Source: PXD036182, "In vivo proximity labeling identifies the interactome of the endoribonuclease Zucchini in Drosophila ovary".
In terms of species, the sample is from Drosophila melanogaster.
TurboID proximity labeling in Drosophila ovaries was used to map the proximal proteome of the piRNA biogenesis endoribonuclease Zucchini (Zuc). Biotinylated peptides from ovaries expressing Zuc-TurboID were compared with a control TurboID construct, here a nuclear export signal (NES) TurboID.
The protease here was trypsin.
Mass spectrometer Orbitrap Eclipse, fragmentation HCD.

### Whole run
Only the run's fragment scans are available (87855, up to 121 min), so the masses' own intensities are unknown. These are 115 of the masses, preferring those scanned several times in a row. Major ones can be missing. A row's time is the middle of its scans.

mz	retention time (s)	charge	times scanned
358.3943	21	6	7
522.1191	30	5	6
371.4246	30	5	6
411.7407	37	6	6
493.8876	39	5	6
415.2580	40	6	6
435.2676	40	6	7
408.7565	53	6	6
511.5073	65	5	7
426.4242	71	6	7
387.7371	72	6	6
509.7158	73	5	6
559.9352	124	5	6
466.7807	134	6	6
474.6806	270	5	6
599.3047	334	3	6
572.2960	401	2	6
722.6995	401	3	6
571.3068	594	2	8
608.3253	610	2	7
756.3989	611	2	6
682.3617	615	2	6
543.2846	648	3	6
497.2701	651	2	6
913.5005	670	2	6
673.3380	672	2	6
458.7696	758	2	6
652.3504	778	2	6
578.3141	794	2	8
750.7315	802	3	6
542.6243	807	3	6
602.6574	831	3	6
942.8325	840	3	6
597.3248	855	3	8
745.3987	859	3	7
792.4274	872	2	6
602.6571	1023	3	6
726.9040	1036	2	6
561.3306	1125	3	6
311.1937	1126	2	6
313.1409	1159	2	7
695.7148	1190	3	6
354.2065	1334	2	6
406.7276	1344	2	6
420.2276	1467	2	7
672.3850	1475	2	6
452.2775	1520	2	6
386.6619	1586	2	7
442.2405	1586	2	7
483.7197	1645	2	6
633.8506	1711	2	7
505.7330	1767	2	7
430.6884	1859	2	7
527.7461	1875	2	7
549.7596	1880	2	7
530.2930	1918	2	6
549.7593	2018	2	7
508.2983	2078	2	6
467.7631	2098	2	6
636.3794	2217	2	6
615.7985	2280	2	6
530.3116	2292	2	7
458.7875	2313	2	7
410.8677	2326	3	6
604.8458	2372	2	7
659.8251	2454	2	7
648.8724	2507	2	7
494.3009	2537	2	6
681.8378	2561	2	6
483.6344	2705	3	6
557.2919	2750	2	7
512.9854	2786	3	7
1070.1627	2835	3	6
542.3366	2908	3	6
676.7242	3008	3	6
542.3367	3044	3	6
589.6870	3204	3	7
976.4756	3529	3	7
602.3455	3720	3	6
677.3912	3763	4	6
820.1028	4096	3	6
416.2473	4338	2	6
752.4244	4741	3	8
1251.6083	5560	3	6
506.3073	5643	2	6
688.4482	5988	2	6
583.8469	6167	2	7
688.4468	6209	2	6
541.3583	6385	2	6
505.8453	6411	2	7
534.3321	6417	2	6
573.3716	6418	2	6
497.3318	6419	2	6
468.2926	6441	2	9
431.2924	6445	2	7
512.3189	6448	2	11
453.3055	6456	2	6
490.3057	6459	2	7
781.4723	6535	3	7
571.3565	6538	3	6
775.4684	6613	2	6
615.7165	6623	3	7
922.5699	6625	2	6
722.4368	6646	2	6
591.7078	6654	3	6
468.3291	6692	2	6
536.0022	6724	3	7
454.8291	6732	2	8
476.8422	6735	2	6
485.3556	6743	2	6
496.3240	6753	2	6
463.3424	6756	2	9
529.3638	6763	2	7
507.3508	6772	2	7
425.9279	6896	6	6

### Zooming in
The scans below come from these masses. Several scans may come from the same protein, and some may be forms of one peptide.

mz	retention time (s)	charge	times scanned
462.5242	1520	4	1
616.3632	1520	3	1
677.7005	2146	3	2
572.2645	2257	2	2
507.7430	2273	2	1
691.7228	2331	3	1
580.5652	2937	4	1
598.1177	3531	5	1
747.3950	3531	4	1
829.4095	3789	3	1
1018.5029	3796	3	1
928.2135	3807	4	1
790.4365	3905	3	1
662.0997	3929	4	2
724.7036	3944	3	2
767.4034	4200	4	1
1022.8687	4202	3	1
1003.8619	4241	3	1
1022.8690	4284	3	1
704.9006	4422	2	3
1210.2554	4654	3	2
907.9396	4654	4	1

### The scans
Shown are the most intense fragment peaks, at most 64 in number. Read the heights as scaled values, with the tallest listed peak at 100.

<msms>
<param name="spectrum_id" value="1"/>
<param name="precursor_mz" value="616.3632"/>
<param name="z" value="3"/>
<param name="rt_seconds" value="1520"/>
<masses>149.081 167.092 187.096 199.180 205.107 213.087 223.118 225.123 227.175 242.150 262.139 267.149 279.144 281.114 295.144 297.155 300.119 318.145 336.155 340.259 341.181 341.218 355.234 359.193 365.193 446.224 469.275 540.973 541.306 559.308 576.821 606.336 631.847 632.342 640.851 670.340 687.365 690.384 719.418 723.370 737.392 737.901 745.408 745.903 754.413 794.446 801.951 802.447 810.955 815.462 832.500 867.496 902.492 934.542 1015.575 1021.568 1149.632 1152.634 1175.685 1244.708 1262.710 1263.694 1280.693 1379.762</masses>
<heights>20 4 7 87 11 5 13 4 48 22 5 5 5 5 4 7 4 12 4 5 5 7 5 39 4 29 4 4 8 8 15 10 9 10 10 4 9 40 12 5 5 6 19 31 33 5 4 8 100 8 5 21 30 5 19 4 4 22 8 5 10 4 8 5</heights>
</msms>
Likeliest peptide: LLLQVQHISKQISPDK
Conf.: almost certain
Ions assigned: 199.180 (a(2)), 213.087 (int(PD)), 227.175 (b(2)), 242.150 (int(LQ)), 262.139 (y(2)), 300.119 (int(SPD)), 340.259 (b(3)), 341.181 (y(3)-H2O), 341.218 (int(LQV)), 355.234 (int(LLQ)), 359.193 (y(3)), 365.193 (int(VQH)), 446.224 (y(4)), 469.275 (int(LQVQ)), 540.973 (y(14)^3+), 559.308 (y(5)), 576.821 (y(10)^2+), 631.847 (y(11)-H2O^2+), 632.342 (y(11)-NH3^2+), 640.851 (y(11)^2+), 670.340 (y(6)-NH3), 687.365 (y(6)), 690.384 (y(12)^2+), 745.408 (y(13)-H2O^2+), 745.903 (y(13)-NH3^2+), 754.413 (y(13)^2+), 801.951 (y(14)-H2O^2+), 802.447 (y(14)-NH3^2+), 810.955 (y(14)^2+), 815.462 (y(7)), 832.500 (b(7)), 867.496 (y(15)^2+), 902.492 (y(8)), 1015.575 (y(9)), 1152.634 (y(10)), 1280.693 (y(11)), 1379.762 (y(12))

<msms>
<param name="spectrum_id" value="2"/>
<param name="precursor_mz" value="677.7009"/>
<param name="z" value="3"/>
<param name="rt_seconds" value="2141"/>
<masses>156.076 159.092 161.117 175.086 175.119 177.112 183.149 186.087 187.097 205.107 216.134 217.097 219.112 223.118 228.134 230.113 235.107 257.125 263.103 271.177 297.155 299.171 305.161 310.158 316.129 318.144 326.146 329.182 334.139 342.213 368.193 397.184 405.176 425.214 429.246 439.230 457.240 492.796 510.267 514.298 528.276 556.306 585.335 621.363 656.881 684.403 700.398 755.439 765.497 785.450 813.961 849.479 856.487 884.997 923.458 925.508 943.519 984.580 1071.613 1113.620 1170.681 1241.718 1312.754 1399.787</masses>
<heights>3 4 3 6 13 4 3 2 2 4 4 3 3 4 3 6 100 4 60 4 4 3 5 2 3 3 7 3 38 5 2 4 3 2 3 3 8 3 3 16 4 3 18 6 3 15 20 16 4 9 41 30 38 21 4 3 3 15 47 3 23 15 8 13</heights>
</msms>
Likeliest peptide: DFAAGGISAAVSKTAVAPIER
Conf.: almost certain
Ions assigned: 175.119 (y(1)), 186.087 (int(AGG)), 216.134 (int(SK)), 219.112 (int(FA)), 228.134 (int(GGI)), 230.113 (int(SAA)), 235.107 (a(2)), 257.125 (int(AAGG)), 263.103 (b(2)), 299.171 (int(AGGI)), 316.129 (b(3)-H2O), 329.182 (int(GISA)), 334.139 (b(3)), 405.176 (b(4)), 492.796 (y(9)^2+), 514.298 (y(4)), 585.335 (y(5)), 621.363 (y(12)^2+), 656.881 (y(13)^2+), 684.403 (y(6)), 700.398 (y(14)^2+), 755.439 (y(7)), 785.450 (y(16)^2+), 813.961 (y(17)^2+), 849.479 (y(18)^2+), 856.487 (y(8)), 884.997 (y(19)^2+), 984.580 (y(9)), 1071.613 (y(10)), 1170.681 (y(11)), 1241.718 (y(12)), 1312.754 (y(13)), 1399.787 (y(14))

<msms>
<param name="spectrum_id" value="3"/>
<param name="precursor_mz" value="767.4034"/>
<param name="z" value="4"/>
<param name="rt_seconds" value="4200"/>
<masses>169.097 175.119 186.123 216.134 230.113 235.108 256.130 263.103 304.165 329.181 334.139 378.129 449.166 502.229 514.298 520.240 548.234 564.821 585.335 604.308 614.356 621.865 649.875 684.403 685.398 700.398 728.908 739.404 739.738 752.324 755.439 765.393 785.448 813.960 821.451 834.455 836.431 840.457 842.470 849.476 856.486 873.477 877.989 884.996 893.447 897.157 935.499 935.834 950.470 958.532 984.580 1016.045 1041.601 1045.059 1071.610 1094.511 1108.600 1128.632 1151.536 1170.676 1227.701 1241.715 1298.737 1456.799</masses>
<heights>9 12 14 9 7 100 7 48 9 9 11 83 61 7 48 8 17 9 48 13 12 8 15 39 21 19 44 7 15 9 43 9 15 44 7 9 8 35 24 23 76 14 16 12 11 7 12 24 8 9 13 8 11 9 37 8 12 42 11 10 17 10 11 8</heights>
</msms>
Relative to scan 2, this peptide measures about 1035.50 Da heavier. Shared peaks include scan 2's b(2), y(1), y(4), y(5), y(6), y(7) and y(8).
Likeliest peptide: DFDAVGFVKDFAAGGISAAVSK[+57.0215]TAVAPIER
Conf.: more likely than not
Ions assigned: 169.097 (int(AP)), 175.119 (y(1)), 230.113 (int(SAA)), 235.108 (a(2)), 263.103 (b(2)), 304.165 (int(VGF)), 329.181 (int(GISA)), 334.139 (int(FDA)), 378.129 (b(3)), 449.166 (b(4)), 514.298 (y(4)), 520.240 (a(5)), 548.234 (b(5)), 564.821 (y(10)^2+), 585.335 (y(5)), 614.356 (y(11)^2+), 649.875 (y(12)^2+), 684.403 (y(6)), 685.398 (y(13)^2+), 728.908 (y(14)^2+), 739.404 (y(22)^3+), 739.738 (y(22)^3+ M+1), 752.324 (b(7)), 755.439 (y(7)), 785.448 (y(15)^2+), 813.960 (y(16)^2+), 821.451 (y(24)^3+), 840.457 (y(25)^3+), 842.470 (y(17)^2+), 856.486 (y(8)), 873.477 (y(26)^3+), 877.989 (y(18)^2+), 897.157 (y(27)^3+), 935.499 (y(28)^3+), 935.834 (y(28)^3+ M+1), 1041.601 (y(9)), 1094.511 (b(10)), 1108.600 (y(22)^2+), 1128.632 (y(10)), 1227.701 (y(11)), 1298.737 (y(12)), 1456.799 (y(14))

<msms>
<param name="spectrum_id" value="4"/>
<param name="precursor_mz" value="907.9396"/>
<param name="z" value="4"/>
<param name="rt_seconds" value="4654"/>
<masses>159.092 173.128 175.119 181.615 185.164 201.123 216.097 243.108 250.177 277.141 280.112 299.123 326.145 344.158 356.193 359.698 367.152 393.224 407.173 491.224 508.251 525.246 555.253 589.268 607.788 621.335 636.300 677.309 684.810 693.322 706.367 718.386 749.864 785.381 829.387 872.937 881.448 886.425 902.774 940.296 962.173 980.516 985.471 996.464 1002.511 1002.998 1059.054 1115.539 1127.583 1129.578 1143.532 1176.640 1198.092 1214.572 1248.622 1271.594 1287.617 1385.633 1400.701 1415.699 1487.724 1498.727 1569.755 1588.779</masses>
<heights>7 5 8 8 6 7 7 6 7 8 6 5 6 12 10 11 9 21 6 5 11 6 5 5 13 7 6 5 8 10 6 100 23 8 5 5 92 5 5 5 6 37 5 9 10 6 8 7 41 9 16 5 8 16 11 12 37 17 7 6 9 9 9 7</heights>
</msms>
Likeliest peptide: NTQFWRYFAGNLASGGAAGATSLC[+57.0215]FVYPLDFAR
Conf.: almost certain
Ions assigned: 159.092 (imm(W)), 173.128 (int(SL-CO)), 175.119 (y(1)), 201.123 (int(SL)), 216.097 (b(2)), 243.108 (int(AGN)), 326.145 (b(3)-H2O), 344.158 (b(3)), 356.193 (int(AGNL)), 359.698 (y(6)^2+), 393.224 (y(3)), 407.173 (int(C[+57.0215]FV)), 491.224 (b(4)), 508.251 (y(4)), 607.788 (b(9)^2+), 621.335 (y(5)), 636.300 (b(10)^2+), 677.309 (b(5)), 684.810 (b(11)-NH3^2+), 693.322 (b(11)^2+), 718.386 (y(6)), 749.864 (b(12)^2+), 785.381 (b(13)^2+), 881.448 (y(7)), 980.516 (y(8)), 985.471 (b(19)^2+), 996.464 (b(7)), 1115.539 (a(8)), 1127.583 (y(9)), 1143.532 (b(8)), 1214.572 (b(9)), 1271.594 (b(10)), 1287.617 (y(10)), 1385.633 (b(11)), 1400.701 (y(11)), 1487.724 (y(12)), 1498.727 (b(12)), 1569.755 (b(13)), 1588.779 (y(13))

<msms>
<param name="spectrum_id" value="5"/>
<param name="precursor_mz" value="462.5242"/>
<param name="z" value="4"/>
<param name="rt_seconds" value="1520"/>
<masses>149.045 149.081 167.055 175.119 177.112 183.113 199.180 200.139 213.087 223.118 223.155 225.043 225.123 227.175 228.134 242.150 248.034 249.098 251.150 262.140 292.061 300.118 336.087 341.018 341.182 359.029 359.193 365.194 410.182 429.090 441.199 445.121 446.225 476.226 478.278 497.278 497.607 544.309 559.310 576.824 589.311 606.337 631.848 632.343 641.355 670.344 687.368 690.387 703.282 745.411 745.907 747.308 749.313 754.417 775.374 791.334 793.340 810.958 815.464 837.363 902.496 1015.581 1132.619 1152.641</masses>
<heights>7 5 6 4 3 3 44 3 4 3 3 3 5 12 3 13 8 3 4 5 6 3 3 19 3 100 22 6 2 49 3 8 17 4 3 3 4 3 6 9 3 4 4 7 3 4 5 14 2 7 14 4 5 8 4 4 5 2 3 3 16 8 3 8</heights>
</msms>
Same neutral mass as scan 1, in a different charge state and at about the same time. Recurring here: that scan's y(7), y(8), y(9), y(10), y(10)^2+, y(12)^2+, y(13)^2+ and y(14)^2+.
Likeliest peptide: LLLQVQHISKQISPDK
Conf.: almost certain
Ions assigned: 199.180 (a(2)), 227.175 (b(2)), 262.140 (y(2)), 300.118 (int(SPD)), 341.182 (y(3)-H2O), 359.193 (y(3)), 365.194 (int(VQH)), 446.225 (y(4)), 478.278 (int(VQHI)), 559.310 (y(5)), 576.824 (y(10)^2+), 631.848 (y(11)-H2O^2+), 632.343 (y(11)-NH3^2+), 670.344 (y(6)-NH3), 687.368 (y(6)), 690.387 (y(12)^2+), 745.411 (y(13)-H2O^2+), 745.907 (y(13)-NH3^2+), 754.417 (y(13)^2+), 810.958 (y(14)^2+), 815.464 (y(7)), 902.496 (y(8)), 1015.581 (y(9)), 1152.641 (y(10))

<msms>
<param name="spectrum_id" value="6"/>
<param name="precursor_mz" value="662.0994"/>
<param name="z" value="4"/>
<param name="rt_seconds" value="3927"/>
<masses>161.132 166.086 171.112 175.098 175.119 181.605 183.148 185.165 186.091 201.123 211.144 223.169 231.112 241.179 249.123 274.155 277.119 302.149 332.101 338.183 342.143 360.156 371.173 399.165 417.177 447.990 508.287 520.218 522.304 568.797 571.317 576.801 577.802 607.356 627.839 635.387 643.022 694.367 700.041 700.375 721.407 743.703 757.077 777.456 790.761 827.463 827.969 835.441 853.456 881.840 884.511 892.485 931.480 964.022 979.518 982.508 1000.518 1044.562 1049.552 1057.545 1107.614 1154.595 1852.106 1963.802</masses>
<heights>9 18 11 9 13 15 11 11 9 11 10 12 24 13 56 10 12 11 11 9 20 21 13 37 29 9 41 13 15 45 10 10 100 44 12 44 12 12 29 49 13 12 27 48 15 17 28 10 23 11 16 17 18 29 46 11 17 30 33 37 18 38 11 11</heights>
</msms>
Likeliest peptide: EFTGLGNC[+57.0215]LTK[+57.0215]IFKSDGIVGLYR
Conf.: more likely than not
Ions assigned: 175.119 (y(1)), 249.123 (a(2)), 277.119 (b(2)), 332.101 (int(GNC[+57.0215])), 338.183 (y(2)), 360.156 (b(3)-H2O), 417.177 (b(4)-H2O), 508.287 (y(4)), 607.356 (y(5)), 627.839 (y(11)^2+), 643.022 (y(16)^3+), 700.041 (y(18)^3+), 700.375 (y(18)^3+ M+1), 777.456 (y(7)), 827.463 (y(14)^2+), 827.969 (y(14)^2+ M+1), 892.485 (y(8)), 964.022 (y(16)^2+), 979.518 (y(9)), 1049.552 (y(18)^2+), 1107.614 (y(10)), 1154.595 (b(21)^2+)

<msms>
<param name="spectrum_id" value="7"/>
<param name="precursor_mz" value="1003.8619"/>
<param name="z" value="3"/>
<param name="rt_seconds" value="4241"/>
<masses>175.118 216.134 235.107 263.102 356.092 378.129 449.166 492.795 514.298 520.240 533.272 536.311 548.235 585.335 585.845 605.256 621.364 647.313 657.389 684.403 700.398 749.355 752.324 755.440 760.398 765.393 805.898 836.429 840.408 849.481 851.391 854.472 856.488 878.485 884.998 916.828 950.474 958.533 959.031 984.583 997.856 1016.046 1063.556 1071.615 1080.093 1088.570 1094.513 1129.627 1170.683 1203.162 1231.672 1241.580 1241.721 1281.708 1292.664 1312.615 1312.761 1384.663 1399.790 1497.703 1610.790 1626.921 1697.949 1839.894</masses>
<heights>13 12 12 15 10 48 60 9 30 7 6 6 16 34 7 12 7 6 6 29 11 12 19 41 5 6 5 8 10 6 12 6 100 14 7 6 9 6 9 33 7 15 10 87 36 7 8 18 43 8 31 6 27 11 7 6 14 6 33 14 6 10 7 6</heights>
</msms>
Relative to scan 2, the neutral mass is about 978.48 Da heavier. The peaks in common include that scan's y(11), y(12), y(12)^2+, y(13), y(14), y(14)^2+, y(18)^2+ and y(19)^2+. Moved by the same mass: scan 2's b(3) to 1312.615 (b(12) here).
Likeliest peptide: DFDAVGFVKDFAAGGISAAVSKTAVAPIER
Conf.: almost certain
Ions assigned: 175.118 (y(1)), 216.134 (int(SK)), 235.107 (a(2)), 263.102 (b(2)), 378.129 (b(3)), 449.166 (b(4)), 492.795 (y(9)^2+), 514.298 (y(4)), 520.240 (a(5)), 536.311 (y(10)^2+), 548.235 (b(5)), 585.335 (y(5)), 585.845 (y(11)^2+), 605.256 (b(6)), 621.364 (y(12)^2+), 684.403 (y(6)), 700.398 (y(14)^2+), 749.355 (b(15)^2+), 752.324 (b(7)), 755.440 (y(7)), 805.898 (b(16)^2+), 840.408 (b(17)-H2O^2+), 849.481 (y(18)^2+), 851.391 (b(8)), 856.488 (y(8)), 884.998 (y(19)^2+), 958.533 (y(20)^2+), 959.031 (y(20)^2+ M+1), 984.583 (y(9)), 997.856 (parent-H2O^3+), 1016.046 (y(21)^2+), 1071.615 (y(10)), 1080.093 (y(22)^2+), 1094.513 (b(10)), 1129.627 (y(23)^2+), 1170.683 (y(11)), 1203.162 (y(24)^2+), 1231.672 (y(25)^2+), 1241.580 (b(11)), 1241.721 (y(12)), 1312.615 (b(12)), 1312.761 (y(13)), 1399.790 (y(14)), 1497.703 (b(15)), 1610.790 (b(16)), 1626.921 (y(17)), 1697.949 (y(18)), 1839.894 (b(19))

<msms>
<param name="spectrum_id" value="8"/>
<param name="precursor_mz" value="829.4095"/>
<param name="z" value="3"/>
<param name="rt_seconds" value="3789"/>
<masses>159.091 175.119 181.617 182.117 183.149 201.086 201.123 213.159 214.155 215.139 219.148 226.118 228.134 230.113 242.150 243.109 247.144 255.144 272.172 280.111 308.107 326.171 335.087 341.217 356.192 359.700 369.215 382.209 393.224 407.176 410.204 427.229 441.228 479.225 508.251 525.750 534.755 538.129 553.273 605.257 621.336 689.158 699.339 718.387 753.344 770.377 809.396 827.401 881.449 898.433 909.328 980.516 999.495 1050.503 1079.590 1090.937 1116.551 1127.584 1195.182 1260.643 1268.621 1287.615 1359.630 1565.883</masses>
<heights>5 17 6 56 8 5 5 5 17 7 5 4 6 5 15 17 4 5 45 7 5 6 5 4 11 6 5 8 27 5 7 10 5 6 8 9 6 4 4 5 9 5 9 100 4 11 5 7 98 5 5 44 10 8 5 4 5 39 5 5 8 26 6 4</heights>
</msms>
Compared with scan 4, this peptide measures about 1142.52 Da lighter. Recurring here: scan 4's y(4), y(5), y(6), y(6)^2+, y(7), y(8), y(9) and y(10). Shifted by that mass: that scan's b(11) to 243.109 (b(3) here), b(13) to 427.229 (b(5) here).
Likeliest peptide: AGNLASGGAAGATSLC[+57.0215]FVYPLDFAR
Conf.: almost certain
Ions assigned: 175.119 (y(1)), 201.123 (int(SL)), 219.148 (int(FV-CO)), 228.134 (int(NL)), 230.113 (int(GAT)), 243.109 (b(3)), 247.144 (int(FV)), 280.111 (int(C[+57.0215]F-CO)), 308.107 (int(C[+57.0215]F)), 326.171 (int(PLD)), 356.192 (b(4)), 359.700 (y(6)^2+), 393.224 (y(3)), 407.176 (int(C[+57.0215]FV)), 410.204 (b(5)-NH3), 427.229 (b(5)), 441.228 (y(7)^2+), 508.251 (y(4)), 553.273 (b(7)-H2O), 621.336 (y(5)), 699.339 (b(9)), 718.387 (y(6)), 770.377 (b(10)), 809.396 (b(11)-H2O), 827.401 (b(11)), 881.449 (y(7)), 898.433 (b(12)), 980.516 (y(8)), 1127.584 (y(9)), 1287.615 (y(10)), 1359.630 (b(16))

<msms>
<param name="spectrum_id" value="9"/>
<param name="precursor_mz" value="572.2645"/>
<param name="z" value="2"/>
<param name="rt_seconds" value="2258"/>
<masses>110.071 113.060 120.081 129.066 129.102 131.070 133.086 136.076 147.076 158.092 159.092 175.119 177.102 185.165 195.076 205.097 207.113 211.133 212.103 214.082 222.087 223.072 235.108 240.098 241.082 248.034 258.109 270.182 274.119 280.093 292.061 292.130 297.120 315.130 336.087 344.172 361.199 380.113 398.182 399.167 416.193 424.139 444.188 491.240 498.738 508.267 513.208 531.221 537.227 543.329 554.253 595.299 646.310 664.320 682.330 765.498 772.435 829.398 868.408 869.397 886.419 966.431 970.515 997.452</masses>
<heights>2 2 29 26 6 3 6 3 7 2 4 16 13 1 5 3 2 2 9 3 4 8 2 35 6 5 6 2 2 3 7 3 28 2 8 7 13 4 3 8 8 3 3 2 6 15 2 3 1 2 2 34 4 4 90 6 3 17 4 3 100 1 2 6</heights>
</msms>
Likeliest peptide: EQGFSSFWR
Conf.: almost certain
Ions assigned: 120.081 (imm(F)), 158.092 (y(1)-NH3), 159.092 (imm(W)), 175.119 (y(1)), 177.102 (int(GF-CO)), 205.097 (int(GF)), 207.113 (int(FS-CO)), 235.108 (int(FS)), 240.098 (b(2)-H2O), 241.082 (b(2)-NH3), 258.109 (b(2)), 274.119 (int(GFS-H2O)), 292.130 (int(GFS)), 297.120 (b(3)-H2O), 315.130 (b(3)), 344.172 (y(2)-NH3), 361.199 (y(2)), 444.188 (b(4)-H2O), 491.240 (y(3)-NH3), 498.738 (y(8)-H2O^2+), 508.267 (y(3)), 531.221 (b(5)-H2O), 595.299 (y(4)), 664.320 (y(5)-H2O), 682.330 (y(5)), 829.398 (y(6)), 868.408 (y(7)-H2O), 869.397 (y(7)-NH3), 886.419 (y(7)), 997.452 (y(8)-NH3)

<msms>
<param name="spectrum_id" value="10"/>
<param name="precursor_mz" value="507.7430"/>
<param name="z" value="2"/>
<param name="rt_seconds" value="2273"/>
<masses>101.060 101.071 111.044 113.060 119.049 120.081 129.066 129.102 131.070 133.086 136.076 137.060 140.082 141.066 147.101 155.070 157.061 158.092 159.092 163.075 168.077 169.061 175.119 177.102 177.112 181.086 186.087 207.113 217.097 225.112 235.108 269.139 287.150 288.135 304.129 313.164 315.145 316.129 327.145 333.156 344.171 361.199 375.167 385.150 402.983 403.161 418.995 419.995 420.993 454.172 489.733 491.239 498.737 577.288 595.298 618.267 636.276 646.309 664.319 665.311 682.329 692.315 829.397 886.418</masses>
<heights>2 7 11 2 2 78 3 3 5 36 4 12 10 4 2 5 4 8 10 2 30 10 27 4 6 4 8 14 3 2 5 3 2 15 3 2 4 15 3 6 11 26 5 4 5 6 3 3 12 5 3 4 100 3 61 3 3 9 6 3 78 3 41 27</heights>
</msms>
Against scan 9, the neutral mass is about 129.04 Da lighter. The peaks in common include scan 9's y(1), y(2), y(4), y(5), y(6) and y(7). Shifted by that mass: scan 9's b(3) to 186.087 (b(2) here).
Likeliest peptide: QGFSSFWR
Conf.: almost certain
Ions assigned: 101.071 (a(1)), 120.081 (imm(F)), 158.092 (a(2)), 159.092 (imm(W)), 168.077 (b(2)-H2O), 169.061 (b(2)-NH3), 175.119 (y(1)), 186.087 (b(2)), 207.113 (int(FS-CO)), 217.097 (int(FS-H2O)), 235.108 (int(FS)), 315.145 (b(3)-H2O), 316.129 (b(3)-NH3), 333.156 (b(3)), 344.171 (y(2)-NH3), 361.199 (y(2)), 403.161 (b(4)-NH3), 491.239 (y(3)-NH3), 498.737 (parent-H2O^2+), 577.288 (y(4)-H2O), 595.298 (y(4)), 636.276 (b(6)-H2O), 664.319 (y(5)-H2O), 682.329 (y(5)), 829.397 (y(6)), 886.418 (y(7))

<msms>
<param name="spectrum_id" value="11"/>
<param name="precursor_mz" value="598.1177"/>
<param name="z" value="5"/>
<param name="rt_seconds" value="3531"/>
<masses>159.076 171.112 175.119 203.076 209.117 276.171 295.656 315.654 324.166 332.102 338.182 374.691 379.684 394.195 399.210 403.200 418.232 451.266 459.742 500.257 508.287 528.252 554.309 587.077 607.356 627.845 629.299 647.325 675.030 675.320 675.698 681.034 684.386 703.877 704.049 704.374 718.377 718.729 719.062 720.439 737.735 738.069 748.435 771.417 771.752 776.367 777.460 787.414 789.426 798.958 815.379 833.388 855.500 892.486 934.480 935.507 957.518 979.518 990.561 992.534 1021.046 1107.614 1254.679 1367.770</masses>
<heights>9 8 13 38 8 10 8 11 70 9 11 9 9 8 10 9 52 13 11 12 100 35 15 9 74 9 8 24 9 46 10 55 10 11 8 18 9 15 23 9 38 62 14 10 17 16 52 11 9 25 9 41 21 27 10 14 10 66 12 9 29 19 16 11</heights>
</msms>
Likeliest peptide: GGQREFTGLGNC[+57.0215]LTKIFKSDGIVGLYR
Conf.: almost certain
Ions assigned: 159.076 (int(TG)), 171.112 (int(GL)), 175.119 (y(1)), 276.171 (int(FK)), 332.102 (int(GNC[+57.0215])), 338.182 (y(2)), 379.684 (b(7)-H2O^2+), 399.210 (b(4)), 451.266 (y(3)), 500.257 (a(5)), 508.287 (y(4)), 528.252 (b(5)), 554.309 (y(10)^2+), 607.356 (y(5)), 627.845 (y(11)^2+), 647.325 (a(6)), 675.320 (b(6)), 681.034 (y(18)^3+), 684.386 (y(12)^2+), 718.729 (y(19)^3+), 719.062 (y(19)^3+ M+1), 720.439 (y(6)), 737.735 (y(20)^3+), 738.069 (y(20)^3+ M+1), 748.435 (y(13)^2+), 771.417 (y(21)^3+), 771.752 (y(21)^3+ M+1), 776.367 (b(7)), 777.460 (y(7)), 798.958 (y(14)^2+), 815.379 (b(8)-H2O), 833.388 (b(8)), 855.500 (y(15)^2+), 892.486 (y(8)), 935.507 (y(16)^2+), 979.518 (y(9)), 992.534 (y(17)^2+), 1021.046 (y(18)^2+), 1107.614 (y(10)), 1254.679 (y(11)), 1367.770 (y(12))

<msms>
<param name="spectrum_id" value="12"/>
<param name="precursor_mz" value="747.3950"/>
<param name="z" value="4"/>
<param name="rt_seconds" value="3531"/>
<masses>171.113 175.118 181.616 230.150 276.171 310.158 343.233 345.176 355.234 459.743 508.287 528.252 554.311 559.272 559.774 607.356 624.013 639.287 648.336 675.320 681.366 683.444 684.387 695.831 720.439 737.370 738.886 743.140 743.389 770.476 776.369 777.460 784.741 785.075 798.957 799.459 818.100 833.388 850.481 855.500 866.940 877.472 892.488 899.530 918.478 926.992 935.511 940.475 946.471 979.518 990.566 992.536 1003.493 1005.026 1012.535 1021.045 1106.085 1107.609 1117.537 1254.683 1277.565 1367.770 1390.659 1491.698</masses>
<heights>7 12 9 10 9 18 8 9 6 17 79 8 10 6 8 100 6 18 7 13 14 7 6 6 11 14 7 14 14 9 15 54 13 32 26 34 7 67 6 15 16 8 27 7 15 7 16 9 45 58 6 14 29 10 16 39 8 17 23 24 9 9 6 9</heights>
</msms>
Same neutral mass as scan 11, in a different charge state and at about the same time. Recurring here: that scan's y(11), y(12), y(12)^2+, y(14)^2+, y(15)^2+, y(16)^2+, y(17)^2+ and y(18)^2+.
Likeliest peptide: GGQREFTGLGNC[+57.0215]LTKIFKSDGIVGLYR
Conf.: almost certain
Ions assigned: 171.113 (int(GL)), 175.118 (y(1)), 230.150 (int(TK)), 276.171 (int(FK)), 343.233 (int(LTK)), 508.287 (y(4)), 528.252 (b(5)), 554.311 (y(10)^2+), 559.272 (b(11)^2+), 559.774 (b(11)^2+ M+1), 607.356 (y(5)), 624.013 (y(16)^3+), 639.287 (b(12)^2+), 675.320 (b(6)), 684.387 (y(12)^2+), 695.831 (b(13)^2+), 720.439 (y(6)), 737.370 (b(20)^3+), 743.140 (parent-NH3^4+), 743.389 (parent-NH3^4+ M+1), 776.369 (b(7)), 777.460 (y(7)), 798.957 (y(14)^2+), 799.459 (y(14)^2+ M+1), 833.388 (b(8)), 855.500 (y(15)^2+), 866.940 (b(16)^2+), 892.488 (y(8)), 918.478 (a(9)), 935.511 (y(16)^2+), 940.475 (b(17)^2+), 946.471 (b(9)), 979.518 (y(9)), 992.536 (y(17)^2+), 1003.493 (b(10)), 1012.535 (y(18)-NH3^2+), 1021.045 (y(18)^2+), 1107.609 (y(10)), 1117.537 (b(11)), 1254.683 (y(11)), 1277.565 (b(12)), 1367.770 (y(12)), 1390.659 (b(13)), 1491.698 (b(14))

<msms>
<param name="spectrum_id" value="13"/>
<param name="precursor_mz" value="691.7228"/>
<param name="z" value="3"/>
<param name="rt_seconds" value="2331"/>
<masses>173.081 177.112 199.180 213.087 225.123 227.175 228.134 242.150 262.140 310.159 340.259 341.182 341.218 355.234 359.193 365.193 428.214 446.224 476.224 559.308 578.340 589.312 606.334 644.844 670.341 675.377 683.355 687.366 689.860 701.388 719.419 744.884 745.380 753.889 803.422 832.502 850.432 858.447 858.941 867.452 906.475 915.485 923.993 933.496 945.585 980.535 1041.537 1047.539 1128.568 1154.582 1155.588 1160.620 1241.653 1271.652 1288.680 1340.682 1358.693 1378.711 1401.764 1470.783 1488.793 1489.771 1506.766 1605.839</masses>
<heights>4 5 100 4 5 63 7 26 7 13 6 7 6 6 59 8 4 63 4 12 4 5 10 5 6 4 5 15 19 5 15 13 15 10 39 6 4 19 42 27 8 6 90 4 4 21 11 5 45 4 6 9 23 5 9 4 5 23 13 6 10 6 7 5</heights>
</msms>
Against scan 1, the neutral mass is about 226.08 Da heavier. Shared peaks include scan 1's b(2), b(3), b(7), y(2), y(3), y(4), y(5) and y(6). Shifted by that mass, divided by the ion's charge: scan 1's y(7) to 1041.537, y(8) to 1128.568, y(9) to 1241.653, y(10) to 1378.711, y(10)^2+ to 689.860.
Likeliest peptide: LLLQVQHISK[+226.0776]QISPDK
Conf.: highly likely
Ions assigned: 199.180 (a(2)), 213.087 (int(PD)), 227.175 (b(2)), 228.134 (int(QV)), 242.150 (int(LQ)), 262.140 (y(2)), 340.259 (b(3)), 341.182 (y(3)-H2O), 341.218 (int(LQV)), 355.234 (int(LLQ)), 359.193 (y(3)), 365.193 (int(VQH)), 428.214 (y(4)-H2O), 446.224 (y(4)), 559.308 (y(5)), 670.341 (y(6)-NH3), 683.355 (int(ISK[+226.0776]Q)), 687.366 (y(6)), 689.860 (y(10)^2+), 744.884 (y(11)-H2O^2+), 745.380 (y(11)-NH3^2+), 753.889 (y(11)^2+), 803.422 (y(12)^2+), 832.502 (b(7)), 858.447 (y(13)-H2O^2+), 858.941 (y(13)-NH3^2+), 867.452 (y(13)^2+), 915.485 (y(14)-NH3^2+), 923.993 (y(14)^2+), 945.585 (b(8)), 980.535 (y(15)^2+), 1041.537 (y(7)), 1128.568 (y(8)), 1241.653 (y(9)), 1378.711 (y(10)), 1506.766 (y(11)), 1605.839 (y(12))

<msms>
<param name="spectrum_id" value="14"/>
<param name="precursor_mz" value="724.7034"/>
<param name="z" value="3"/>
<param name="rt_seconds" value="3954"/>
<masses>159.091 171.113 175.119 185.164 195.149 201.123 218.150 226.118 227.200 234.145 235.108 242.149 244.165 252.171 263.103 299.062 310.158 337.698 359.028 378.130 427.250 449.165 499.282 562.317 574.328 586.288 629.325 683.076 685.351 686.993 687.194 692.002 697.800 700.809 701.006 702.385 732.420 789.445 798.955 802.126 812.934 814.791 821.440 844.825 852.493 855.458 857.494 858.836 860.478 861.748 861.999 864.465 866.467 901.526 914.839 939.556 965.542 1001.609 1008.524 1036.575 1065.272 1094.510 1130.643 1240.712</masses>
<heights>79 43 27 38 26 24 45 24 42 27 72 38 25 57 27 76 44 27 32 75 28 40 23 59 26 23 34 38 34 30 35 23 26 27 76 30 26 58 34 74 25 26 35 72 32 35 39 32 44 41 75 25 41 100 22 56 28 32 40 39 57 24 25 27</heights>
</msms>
Against scan 7, this peptide measures about 837.48 Da lighter. The peaks in common include scan 7's b(2), b(3), b(4) and b(10). Moved by the same mass, divided by the ion's charge: scan 7's y(10) to 234.145 (y(2) here), y(14) to 562.317 (y(6) here), y(17) to 789.445 (y(9) here), y(18) to 860.478 (y(10) here), y(25)^2+ to 812.934 (y(17)^2+ here).
Likeliest peptide: DFDAVGFVKDFAAGGISAAVSK
Conf.: highly likely
Ions assigned: 234.145 (y(2)), 235.108 (a(2)), 263.103 (b(2)), 378.130 (b(3)), 449.165 (b(4)), 562.317 (y(6)), 702.385 (y(15)-NH3^2+), 732.420 (y(8)), 789.445 (y(9)), 812.934 (y(17)^2+), 860.478 (y(10)), 1094.510 (b(10))

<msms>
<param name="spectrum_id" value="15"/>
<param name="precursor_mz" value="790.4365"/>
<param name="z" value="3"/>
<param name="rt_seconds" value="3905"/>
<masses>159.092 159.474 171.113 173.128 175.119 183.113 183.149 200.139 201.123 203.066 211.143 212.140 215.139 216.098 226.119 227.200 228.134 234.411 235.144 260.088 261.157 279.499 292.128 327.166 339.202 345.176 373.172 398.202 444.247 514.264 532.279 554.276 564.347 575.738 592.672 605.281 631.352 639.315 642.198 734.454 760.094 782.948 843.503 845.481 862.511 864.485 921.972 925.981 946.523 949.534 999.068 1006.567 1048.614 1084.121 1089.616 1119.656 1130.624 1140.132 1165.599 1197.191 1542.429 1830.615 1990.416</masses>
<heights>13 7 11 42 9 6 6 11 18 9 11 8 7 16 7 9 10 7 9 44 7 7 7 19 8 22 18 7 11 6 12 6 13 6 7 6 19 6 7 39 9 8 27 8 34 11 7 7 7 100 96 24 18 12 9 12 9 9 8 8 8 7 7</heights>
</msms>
Likeliest peptide: SDGIVGLYRGFGVSVQGIIIYR
Conf.: almost certain
Ions assigned: 171.113 (int(GI)), 175.119 (y(1)), 200.139 (int(VQ-CO)), 203.066 (b(2)), 228.134 (int(VQ)), 260.088 (b(3)), 345.176 (a(4)), 373.172 (b(4)), 564.347 (y(4)), 734.454 (y(6)), 782.948 (y(14)^2+), 845.481 (y(7)-NH3), 862.511 (y(7)), 864.485 (y(15)^2+), 949.534 (y(17)^2+), 999.068 (y(18)^2+), 1048.614 (y(9)), 1084.121 (y(20)^2+), 1165.599 (b(11))

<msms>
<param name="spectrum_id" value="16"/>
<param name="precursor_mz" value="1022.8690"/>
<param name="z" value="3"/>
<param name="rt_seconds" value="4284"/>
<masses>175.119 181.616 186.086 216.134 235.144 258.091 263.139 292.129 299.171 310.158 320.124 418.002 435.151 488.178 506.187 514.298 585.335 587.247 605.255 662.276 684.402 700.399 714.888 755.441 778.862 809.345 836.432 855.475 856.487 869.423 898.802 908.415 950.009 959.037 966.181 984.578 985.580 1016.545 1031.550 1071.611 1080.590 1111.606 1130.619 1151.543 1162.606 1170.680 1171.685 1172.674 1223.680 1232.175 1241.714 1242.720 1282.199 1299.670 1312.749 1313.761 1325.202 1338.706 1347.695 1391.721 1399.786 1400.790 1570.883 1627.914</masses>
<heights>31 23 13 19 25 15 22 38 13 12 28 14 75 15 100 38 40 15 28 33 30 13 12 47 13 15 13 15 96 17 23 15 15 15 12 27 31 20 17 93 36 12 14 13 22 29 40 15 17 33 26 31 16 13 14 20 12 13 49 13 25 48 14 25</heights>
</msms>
Against scan 7, the neutral mass is about 57.02 Da heavier. Shared peaks include that scan's y(8), y(9), y(10), y(11), y(12), y(13), y(14) and y(14)^2+. Moved by the same mass: that scan's b(2) to 320.124, b(3) to 435.151, b(4) to 506.187, b(5) to 605.255, b(6) to 662.276.
Likeliest peptide: [+57.0215]-DFDAVGFVKDFAAGGISAAVSKTAVAPIER
Conf.: more likely than not
Ions assigned: 175.119 (y(1)), 186.086 (int(AGG)), 216.134 (int(SK)), 292.129 (a(2)), 299.171 (int(AGGI)), 320.124 (b(2)), 435.151 (b(3)), 488.178 (b(4)-H2O), 506.187 (b(4)), 514.298 (y(4)), 585.335 (y(5)), 587.247 (b(5)-H2O), 605.255 (b(5)), 662.276 (b(6)), 684.402 (y(6)), 700.399 (y(14)^2+), 755.441 (y(7)), 809.345 (b(7)), 856.487 (y(8)), 908.415 (b(8)), 984.578 (y(9)), 985.580 (y(9) M+1), 1071.611 (y(10)), 1151.543 (b(10)), 1170.680 (y(11)), 1171.685 (y(11) M+1), 1241.714 (y(12)), 1242.720 (y(12) M+1), 1312.749 (y(13)), 1313.761 (y(13) M+1), 1399.786 (y(14))

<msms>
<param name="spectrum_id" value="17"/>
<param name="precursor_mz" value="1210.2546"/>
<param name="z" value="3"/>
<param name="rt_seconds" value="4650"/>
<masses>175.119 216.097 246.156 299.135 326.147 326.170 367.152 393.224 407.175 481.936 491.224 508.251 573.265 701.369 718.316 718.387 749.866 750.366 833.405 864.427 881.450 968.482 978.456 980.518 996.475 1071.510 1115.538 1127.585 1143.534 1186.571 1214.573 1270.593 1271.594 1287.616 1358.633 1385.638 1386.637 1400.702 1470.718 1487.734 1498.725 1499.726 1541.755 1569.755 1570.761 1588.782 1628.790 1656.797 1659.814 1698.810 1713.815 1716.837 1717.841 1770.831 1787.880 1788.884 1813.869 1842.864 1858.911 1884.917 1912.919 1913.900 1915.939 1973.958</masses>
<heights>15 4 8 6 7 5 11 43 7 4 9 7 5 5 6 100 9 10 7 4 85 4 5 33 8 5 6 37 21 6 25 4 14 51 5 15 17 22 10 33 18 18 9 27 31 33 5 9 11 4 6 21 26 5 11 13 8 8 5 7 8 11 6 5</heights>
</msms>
Same neutral mass as scan 4, at another charge and at about the same time. Recurring here: scan 4's y(6), y(7), y(8), y(9), y(10), y(11), y(12) and y(13).
Likeliest peptide: NTQFWRYFAGNLASGGAAGATSLC[+57.0215]FVYPLDFAR
Conf.: almost certain
Ions assigned: 175.119 (y(1)), 216.097 (b(2)), 246.156 (y(2)), 326.147 (b(3)-H2O), 326.170 (int(PLD)), 393.224 (y(3)), 407.175 (int(C[+57.0215]FV)), 491.224 (b(4)), 508.251 (y(4)), 718.387 (y(6)), 749.866 (b(12)^2+), 750.366 (b(12)^2+ M+1), 833.405 (b(6)), 864.427 (y(7)-NH3), 881.450 (y(7)), 978.456 (b(7)-H2O), 980.518 (y(8)), 996.475 (b(7)), 1071.510 (b(21)^2+), 1115.538 (a(8)), 1127.585 (y(9)), 1143.534 (b(8)), 1186.571 (a(9)), 1214.573 (b(9)), 1270.593 (y(10)-NH3), 1271.594 (b(10)), 1287.616 (y(10)), 1385.638 (b(11)), 1386.637 (b(11) M+1), 1400.702 (y(11)), 1470.718 (y(12)-NH3), 1487.734 (y(12)), 1498.725 (b(12)), 1499.726 (b(12) M+1), 1541.755 (a(13)), 1569.755 (b(13)), 1570.761 (y(13)-H2O), 1588.782 (y(13)), 1628.790 (a(14)), 1656.797 (b(14)), 1659.814 (y(14)), 1713.815 (b(15)), 1716.837 (y(15)), 1717.841 (y(15) M+1), 1770.831 (b(16)), 1787.880 (y(16)), 1788.884 (y(16) M+1), 1858.911 (y(17)), 1884.917 (a(18)), 1912.919 (b(18)), 1915.939 (y(18))

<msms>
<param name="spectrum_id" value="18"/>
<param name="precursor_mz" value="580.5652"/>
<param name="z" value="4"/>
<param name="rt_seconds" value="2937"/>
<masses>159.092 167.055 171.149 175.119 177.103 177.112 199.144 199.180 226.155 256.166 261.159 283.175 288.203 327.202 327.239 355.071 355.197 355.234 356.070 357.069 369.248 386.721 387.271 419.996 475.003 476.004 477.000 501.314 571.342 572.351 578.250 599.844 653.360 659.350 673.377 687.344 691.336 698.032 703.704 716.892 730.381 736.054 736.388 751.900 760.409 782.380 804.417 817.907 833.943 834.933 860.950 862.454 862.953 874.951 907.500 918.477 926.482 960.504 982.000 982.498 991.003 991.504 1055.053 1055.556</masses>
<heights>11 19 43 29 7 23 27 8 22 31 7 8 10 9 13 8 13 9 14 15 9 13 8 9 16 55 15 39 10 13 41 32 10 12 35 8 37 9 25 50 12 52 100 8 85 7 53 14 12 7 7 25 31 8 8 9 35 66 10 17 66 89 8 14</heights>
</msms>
Likeliest peptide: IPKEQGFSSFWRGNLANVIR
Conf.: almost certain
Ions assigned: 159.092 (imm(W)), 175.119 (y(1)), 288.203 (y(2)), 327.202 (int(NVI)), 355.197 (int(PKE)), 387.271 (y(3)), 501.314 (y(4)), 572.351 (y(5)), 599.844 (y(10)^2+), 653.360 (b(6)), 673.377 (y(11)^2+), 687.344 (int(PKEQGF)), 703.704 (y(18)^3+), 716.892 (y(12)^2+), 736.054 (y(19)^3+), 736.388 (y(19)^3+ M+1), 751.900 (y(13)-NH3^2+), 760.409 (y(13)^2+), 817.907 (b(14)^2+), 833.943 (y(14)^2+), 862.454 (y(15)^2+), 862.953 (y(15)^2+ M+1), 926.482 (y(16)^2+), 982.000 (y(17)-H2O^2+), 982.498 (y(17)-NH3^2+), 991.003 (y(17)^2+), 991.504 (y(17)^2+ M+1), 1055.053 (y(18)^2+), 1055.556 (y(18)^2+ M+1)
Probably co-isolated: VVGVLLGC[+57.0215]WR (2+), giving 199.144 (b(2)), 256.166 (b(3)), 355.234 (b(4)), 578.250 (y(4)), 691.336 (y(5)), 804.417 (y(6)), 960.504 (y(8))

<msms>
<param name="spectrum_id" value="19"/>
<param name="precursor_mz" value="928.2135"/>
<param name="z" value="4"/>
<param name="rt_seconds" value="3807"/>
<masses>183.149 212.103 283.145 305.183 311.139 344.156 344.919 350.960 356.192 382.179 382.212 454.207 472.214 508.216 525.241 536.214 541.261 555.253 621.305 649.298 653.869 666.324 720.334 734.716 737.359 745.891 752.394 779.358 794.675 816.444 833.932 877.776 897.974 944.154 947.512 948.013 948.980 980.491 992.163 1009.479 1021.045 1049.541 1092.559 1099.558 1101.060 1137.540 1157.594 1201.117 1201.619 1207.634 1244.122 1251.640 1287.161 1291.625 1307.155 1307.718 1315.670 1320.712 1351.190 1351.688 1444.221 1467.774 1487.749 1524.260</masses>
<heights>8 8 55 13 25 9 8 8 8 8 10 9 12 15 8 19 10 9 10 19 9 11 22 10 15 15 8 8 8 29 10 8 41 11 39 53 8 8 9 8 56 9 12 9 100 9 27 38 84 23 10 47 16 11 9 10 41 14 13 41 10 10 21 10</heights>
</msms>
Likeliest peptide: YFAGNLASGGAAGATSLC[+57.0215]FVYPLDFARTRLAADTGK
Conf.: highly likely
Ions assigned: 283.145 (a(2)), 305.183 (y(3)), 311.139 (b(2)), 356.192 (int(AGNL)), 382.179 (b(3)), 536.214 (b(5)-NH3), 649.298 (b(6)-NH3), 653.869 (y(12)^2+), 666.324 (b(6)), 720.334 (b(7)-NH3), 737.359 (b(7)), 816.444 (y(15)^2+), 897.974 (y(16)^2+), 947.512 (y(17)^2+), 948.013 (y(17)^2+ M+1), 1009.479 (b(11)), 1021.045 (y(18)^2+), 1092.559 (y(19)-NH3^2+), 1101.060 (y(19)^2+), 1137.540 (b(13)), 1157.594 (y(20)^2+), 1201.117 (y(21)^2+), 1201.619 (y(21)^2+ M+1), 1251.640 (y(22)^2+), 1287.161 (y(23)^2+), 1307.155 (y(24)-NH3^2+), 1315.670 (y(24)^2+), 1351.190 (y(25)^2+)

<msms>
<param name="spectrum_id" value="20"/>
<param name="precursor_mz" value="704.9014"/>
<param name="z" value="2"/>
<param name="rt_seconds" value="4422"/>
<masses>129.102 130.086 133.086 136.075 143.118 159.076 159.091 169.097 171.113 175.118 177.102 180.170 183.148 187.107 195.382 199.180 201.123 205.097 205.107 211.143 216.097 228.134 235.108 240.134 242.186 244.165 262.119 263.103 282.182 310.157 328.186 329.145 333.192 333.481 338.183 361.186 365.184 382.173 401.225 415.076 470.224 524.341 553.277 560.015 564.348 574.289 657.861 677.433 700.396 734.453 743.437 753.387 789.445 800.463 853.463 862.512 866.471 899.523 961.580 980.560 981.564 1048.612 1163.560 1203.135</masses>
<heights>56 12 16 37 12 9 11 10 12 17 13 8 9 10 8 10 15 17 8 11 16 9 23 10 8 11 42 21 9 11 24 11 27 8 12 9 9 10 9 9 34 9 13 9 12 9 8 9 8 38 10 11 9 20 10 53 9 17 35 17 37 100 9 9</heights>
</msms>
Relative to scan 15, this peptide measures about 960.50 Da lighter. The peaks in common include that scan's y(1), y(4), y(6), y(7) and y(9). Moved by the same mass: scan 15's b(11) to 205.097 (b(2) here).
Likeliest peptide: GFGVSVQGIIIYR
Conf.: almost certain
Ions assigned: 136.075 (imm(Y)), 175.118 (y(1)), 177.102 (a(2)), 205.097 (b(2)), 262.119 (b(3)), 333.192 (a(4)), 338.183 (y(2)), 361.186 (b(4)), 564.348 (y(4)), 677.433 (y(5)), 734.453 (y(6)), 862.512 (y(7)), 961.580 (y(8)), 1048.612 (y(9))

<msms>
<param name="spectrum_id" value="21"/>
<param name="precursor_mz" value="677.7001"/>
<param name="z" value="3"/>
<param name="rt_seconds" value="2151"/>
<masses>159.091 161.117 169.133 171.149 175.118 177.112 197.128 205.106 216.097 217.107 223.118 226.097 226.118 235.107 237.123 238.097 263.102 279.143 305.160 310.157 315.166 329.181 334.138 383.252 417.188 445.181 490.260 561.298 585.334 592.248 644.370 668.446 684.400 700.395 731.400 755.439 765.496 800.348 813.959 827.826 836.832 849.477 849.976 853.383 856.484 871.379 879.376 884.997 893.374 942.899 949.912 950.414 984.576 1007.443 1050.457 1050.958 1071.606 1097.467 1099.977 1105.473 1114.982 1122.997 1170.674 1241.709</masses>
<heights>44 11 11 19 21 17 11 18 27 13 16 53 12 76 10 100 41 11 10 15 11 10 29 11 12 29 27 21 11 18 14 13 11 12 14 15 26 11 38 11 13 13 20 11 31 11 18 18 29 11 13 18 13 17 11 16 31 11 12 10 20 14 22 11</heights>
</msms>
Same precursor as scan 2 and at about the same time. The peaks in common include scan 2's y(9), y(10), y(11), y(12), y(14)^2+, y(17)^2+, y(18)^2+ and y(19)^2+.
Likeliest peptide: DFAAGGISAAVSKTAVAPIER
Conf.: almost certain
Ions assigned: 175.118 (y(1)), 235.107 (a(2)), 263.102 (b(2)), 315.166 (int(GGIS)), 329.181 (int(GISA)), 334.138 (b(3)), 585.334 (y(5)), 684.400 (y(6)), 700.395 (y(14)^2+), 755.439 (y(7)), 813.959 (y(17)^2+), 849.477 (y(18)^2+), 849.976 (y(18)^2+ M+1), 856.484 (y(8)), 884.997 (y(19)^2+), 984.576 (y(9)), 1071.606 (y(10)), 1170.674 (y(11)), 1241.709 (y(12))

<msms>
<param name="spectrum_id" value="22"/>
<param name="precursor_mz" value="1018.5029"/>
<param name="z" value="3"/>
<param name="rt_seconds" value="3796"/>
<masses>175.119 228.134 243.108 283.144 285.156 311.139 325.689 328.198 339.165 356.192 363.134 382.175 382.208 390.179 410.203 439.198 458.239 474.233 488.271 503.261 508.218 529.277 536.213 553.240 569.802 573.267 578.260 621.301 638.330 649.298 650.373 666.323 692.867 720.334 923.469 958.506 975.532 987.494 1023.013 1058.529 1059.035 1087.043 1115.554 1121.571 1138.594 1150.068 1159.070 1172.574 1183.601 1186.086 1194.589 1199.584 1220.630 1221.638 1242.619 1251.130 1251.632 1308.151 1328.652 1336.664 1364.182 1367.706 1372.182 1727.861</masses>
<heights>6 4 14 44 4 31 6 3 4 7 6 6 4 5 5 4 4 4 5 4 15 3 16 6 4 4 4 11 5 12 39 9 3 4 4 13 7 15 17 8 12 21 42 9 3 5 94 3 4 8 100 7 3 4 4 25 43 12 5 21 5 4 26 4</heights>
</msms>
Against scan 19, this peptide measures about 656.34 Da lighter. The peaks in common include scan 19's b(2), b(3) and b(6). Moved by the same mass, divided by the ion's charge: scan 19's y(15)^2+ to 488.271 (y(8)^2+ here), y(16)^2+ to 569.802 (y(9)^2+ here), y(18)^2+ to 692.867 (y(11)^2+ here), y(22)^2+ to 923.469 (y(15)^2+ here), y(24)^2+ to 987.494 (y(17)^2+ here).
Likeliest peptide: YFAGNLASGGAAGATSLC[+57.0215]FVYPLDFARTR
Conf.: almost certain
Ions assigned: 175.119 (y(1)), 228.134 (int(NL)), 243.108 (int(AGN)), 283.144 (a(2)), 285.156 (int(GNL)), 311.139 (b(2)), 325.689 (y(5)^2+), 356.192 (int(AGNL)), 382.175 (b(3)), 390.179 (int(FAGN)), 410.203 (int(FVY)), 439.198 (b(4)), 488.271 (y(8)^2+), 508.218 (int(SLC[+57.0215]F)), 536.213 (b(5)-NH3), 553.240 (b(5)), 569.802 (y(9)^2+), 638.330 (a(6)), 649.298 (b(6)-NH3), 650.373 (y(5)), 666.323 (b(6)), 692.867 (y(11)^2+), 720.334 (b(7)-NH3), 923.469 (y(15)^2+), 958.506 (y(8)-NH3), 975.532 (y(8)), 987.494 (y(17)^2+), 1023.013 (y(18)^2+), 1058.529 (y(19)^2+), 1059.035 (y(19)^2+ M+1), 1087.043 (y(20)^2+), 1115.554 (y(21)^2+), 1121.571 (y(9)-NH3), 1138.594 (y(9)), 1150.068 (y(22)-H2O^2+), 1159.070 (y(22)^2+), 1186.086 (y(23)-NH3^2+), 1194.589 (y(23)^2+), 1220.630 (y(10)-NH3), 1221.638 (y(10)-NH3 M+1), 1242.619 (y(24)-NH3^2+), 1251.130 (y(24)^2+), 1251.632 (y(24)^2+ M+1), 1308.151 (y(25)^2+), 1336.664 (y(26)^2+), 1367.706 (y(11)-NH3), 1372.182 (y(27)^2+), 1727.861 (y(14)-NH3)

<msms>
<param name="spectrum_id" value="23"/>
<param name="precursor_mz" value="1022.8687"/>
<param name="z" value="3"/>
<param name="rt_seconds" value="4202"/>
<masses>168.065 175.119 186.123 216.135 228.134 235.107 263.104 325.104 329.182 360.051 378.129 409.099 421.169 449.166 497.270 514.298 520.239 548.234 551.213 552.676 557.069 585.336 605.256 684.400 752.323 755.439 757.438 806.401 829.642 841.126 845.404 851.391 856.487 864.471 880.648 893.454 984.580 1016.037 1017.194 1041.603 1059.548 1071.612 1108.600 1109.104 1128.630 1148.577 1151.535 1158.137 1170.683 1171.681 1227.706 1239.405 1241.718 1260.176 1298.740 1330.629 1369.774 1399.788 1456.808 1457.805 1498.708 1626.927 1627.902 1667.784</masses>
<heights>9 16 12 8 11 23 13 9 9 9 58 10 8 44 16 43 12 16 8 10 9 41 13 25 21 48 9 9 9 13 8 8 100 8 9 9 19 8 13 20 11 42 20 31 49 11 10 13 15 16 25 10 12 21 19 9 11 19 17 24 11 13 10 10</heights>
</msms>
Relative to scan 7, this peptide measures about 57.02 Da heavier. The peaks in common include that scan's y(8), y(9), y(10), y(11), y(12), y(14), y(17) and y(21)^2+. Shifted by that mass, divided by the ion's charge: scan 7's b(10) to 1151.535, y(22)^2+ to 1108.600, y(23)^2+ to 1158.137, y(25)^2+ to 1260.176.
Likeliest peptide: DFDAVGFVK[+57.0215]DFAAGGISAAVSKTAVAPIER
Conf.: highly likely
Ions assigned: 175.119 (y(1)), 216.135 (int(SK)), 228.134 (int(AVG)), 235.107 (a(2)), 263.104 (b(2)), 329.182 (int(GISA)), 378.129 (b(3)), 421.169 (a(4)), 449.166 (b(4)), 497.270 (y(4)-NH3), 514.298 (y(4)), 520.239 (a(5)), 548.234 (b(5)), 585.336 (y(5)), 605.256 (b(6)), 684.400 (y(6)), 752.323 (b(7)), 755.439 (y(7)), 851.391 (b(8)), 856.487 (y(8)), 984.580 (y(9)), 1016.037 (y(21)^2+), 1017.194 (parent-NH3^3+), 1071.612 (y(10)), 1108.600 (y(22)^2+), 1109.104 (y(22)^2+ M+1), 1151.535 (b(10)), 1158.137 (y(23)^2+), 1170.683 (y(11)), 1171.681 (y(11) M+1), 1241.718 (y(12)), 1260.176 (y(25)^2+), 1399.788 (y(14)), 1626.927 (y(17))

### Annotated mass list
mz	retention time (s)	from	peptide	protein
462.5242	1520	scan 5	LLLQVQHISKQISPDK	sesB
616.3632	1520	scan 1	LLLQVQHISKQISPDK	sesB
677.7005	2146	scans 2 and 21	DFAAGGISAAVSKTAVAPIER	sesB
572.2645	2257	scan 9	EQGFSSFWR	sesB
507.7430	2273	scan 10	QGFSSFWR	sesB
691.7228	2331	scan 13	LLLQVQHISK[+226.0776]QISPDK	sesB
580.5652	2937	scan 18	IPKEQGFSSFWRGNLANVIR	sesB
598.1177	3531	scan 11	GGQREFTGLGNC[+57.0215]LTKIFKSDGIVGLYR	sesB
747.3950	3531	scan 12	GGQREFTGLGNC[+57.0215]LTKIFKSDGIVGLYR	sesB
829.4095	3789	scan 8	AGNLASGGAAGATSLC[+57.0215]FVYPLDFAR	sesB
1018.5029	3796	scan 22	YFAGNLASGGAAGATSLC[+57.0215]FVYPLDFARTR	sesB
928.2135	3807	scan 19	YFAGNLASGGAAGATSLC[+57.0215]FVYPLDFARTRLAADTGK	sesB
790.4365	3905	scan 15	SDGIVGLYRGFGVSVQGIIIYR	sesB
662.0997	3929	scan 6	EFTGLGNC[+57.0215]LTK[+57.0215]IFKSDGIVGLYR (uncertain)	sesB, if the peptide is right
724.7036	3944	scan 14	DFDAVGFVKDFAAGGISAAVSK	sesB
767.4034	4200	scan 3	DFDAVGFVKDFAAGGISAAVSK[+57.0215]TAVAPIER (uncertain)	sesB, if the peptide is right
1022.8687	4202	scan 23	DFDAVGFVK[+57.0215]DFAAGGISAAVSKTAVAPIER	sesB
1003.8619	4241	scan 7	DFDAVGFVKDFAAGGISAAVSKTAVAPIER	sesB
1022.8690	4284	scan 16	[+57.0215]-DFDAVGFVKDFAAGGISAAVSKTAVAPIER (uncertain)	sesB, if the peptide is right
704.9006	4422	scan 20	GFGVSVQGIIIYR	sesB
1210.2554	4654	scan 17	NTQFWRYFAGNLASGGAAGATSLC[+57.0215]FVYPLDFAR	sesB
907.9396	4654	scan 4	NTQFWRYFAGNLASGGAAGATSLC[+57.0215]FVYPLDFAR	sesB

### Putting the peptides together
- Scans 1, 2, 4, 5, 7, 8, 9, 10, 11, 12, 13, 14, 15, 17, 18, 19, 20, 21, 22 and 23: 14 peptides of ADP,ATP carrier protein (sesB, Q26365). These scans cover residues 17-46, 49-64, 76-95 and 121-202 of its 312 residues. Scans 3, 6 and 16 may belong here too.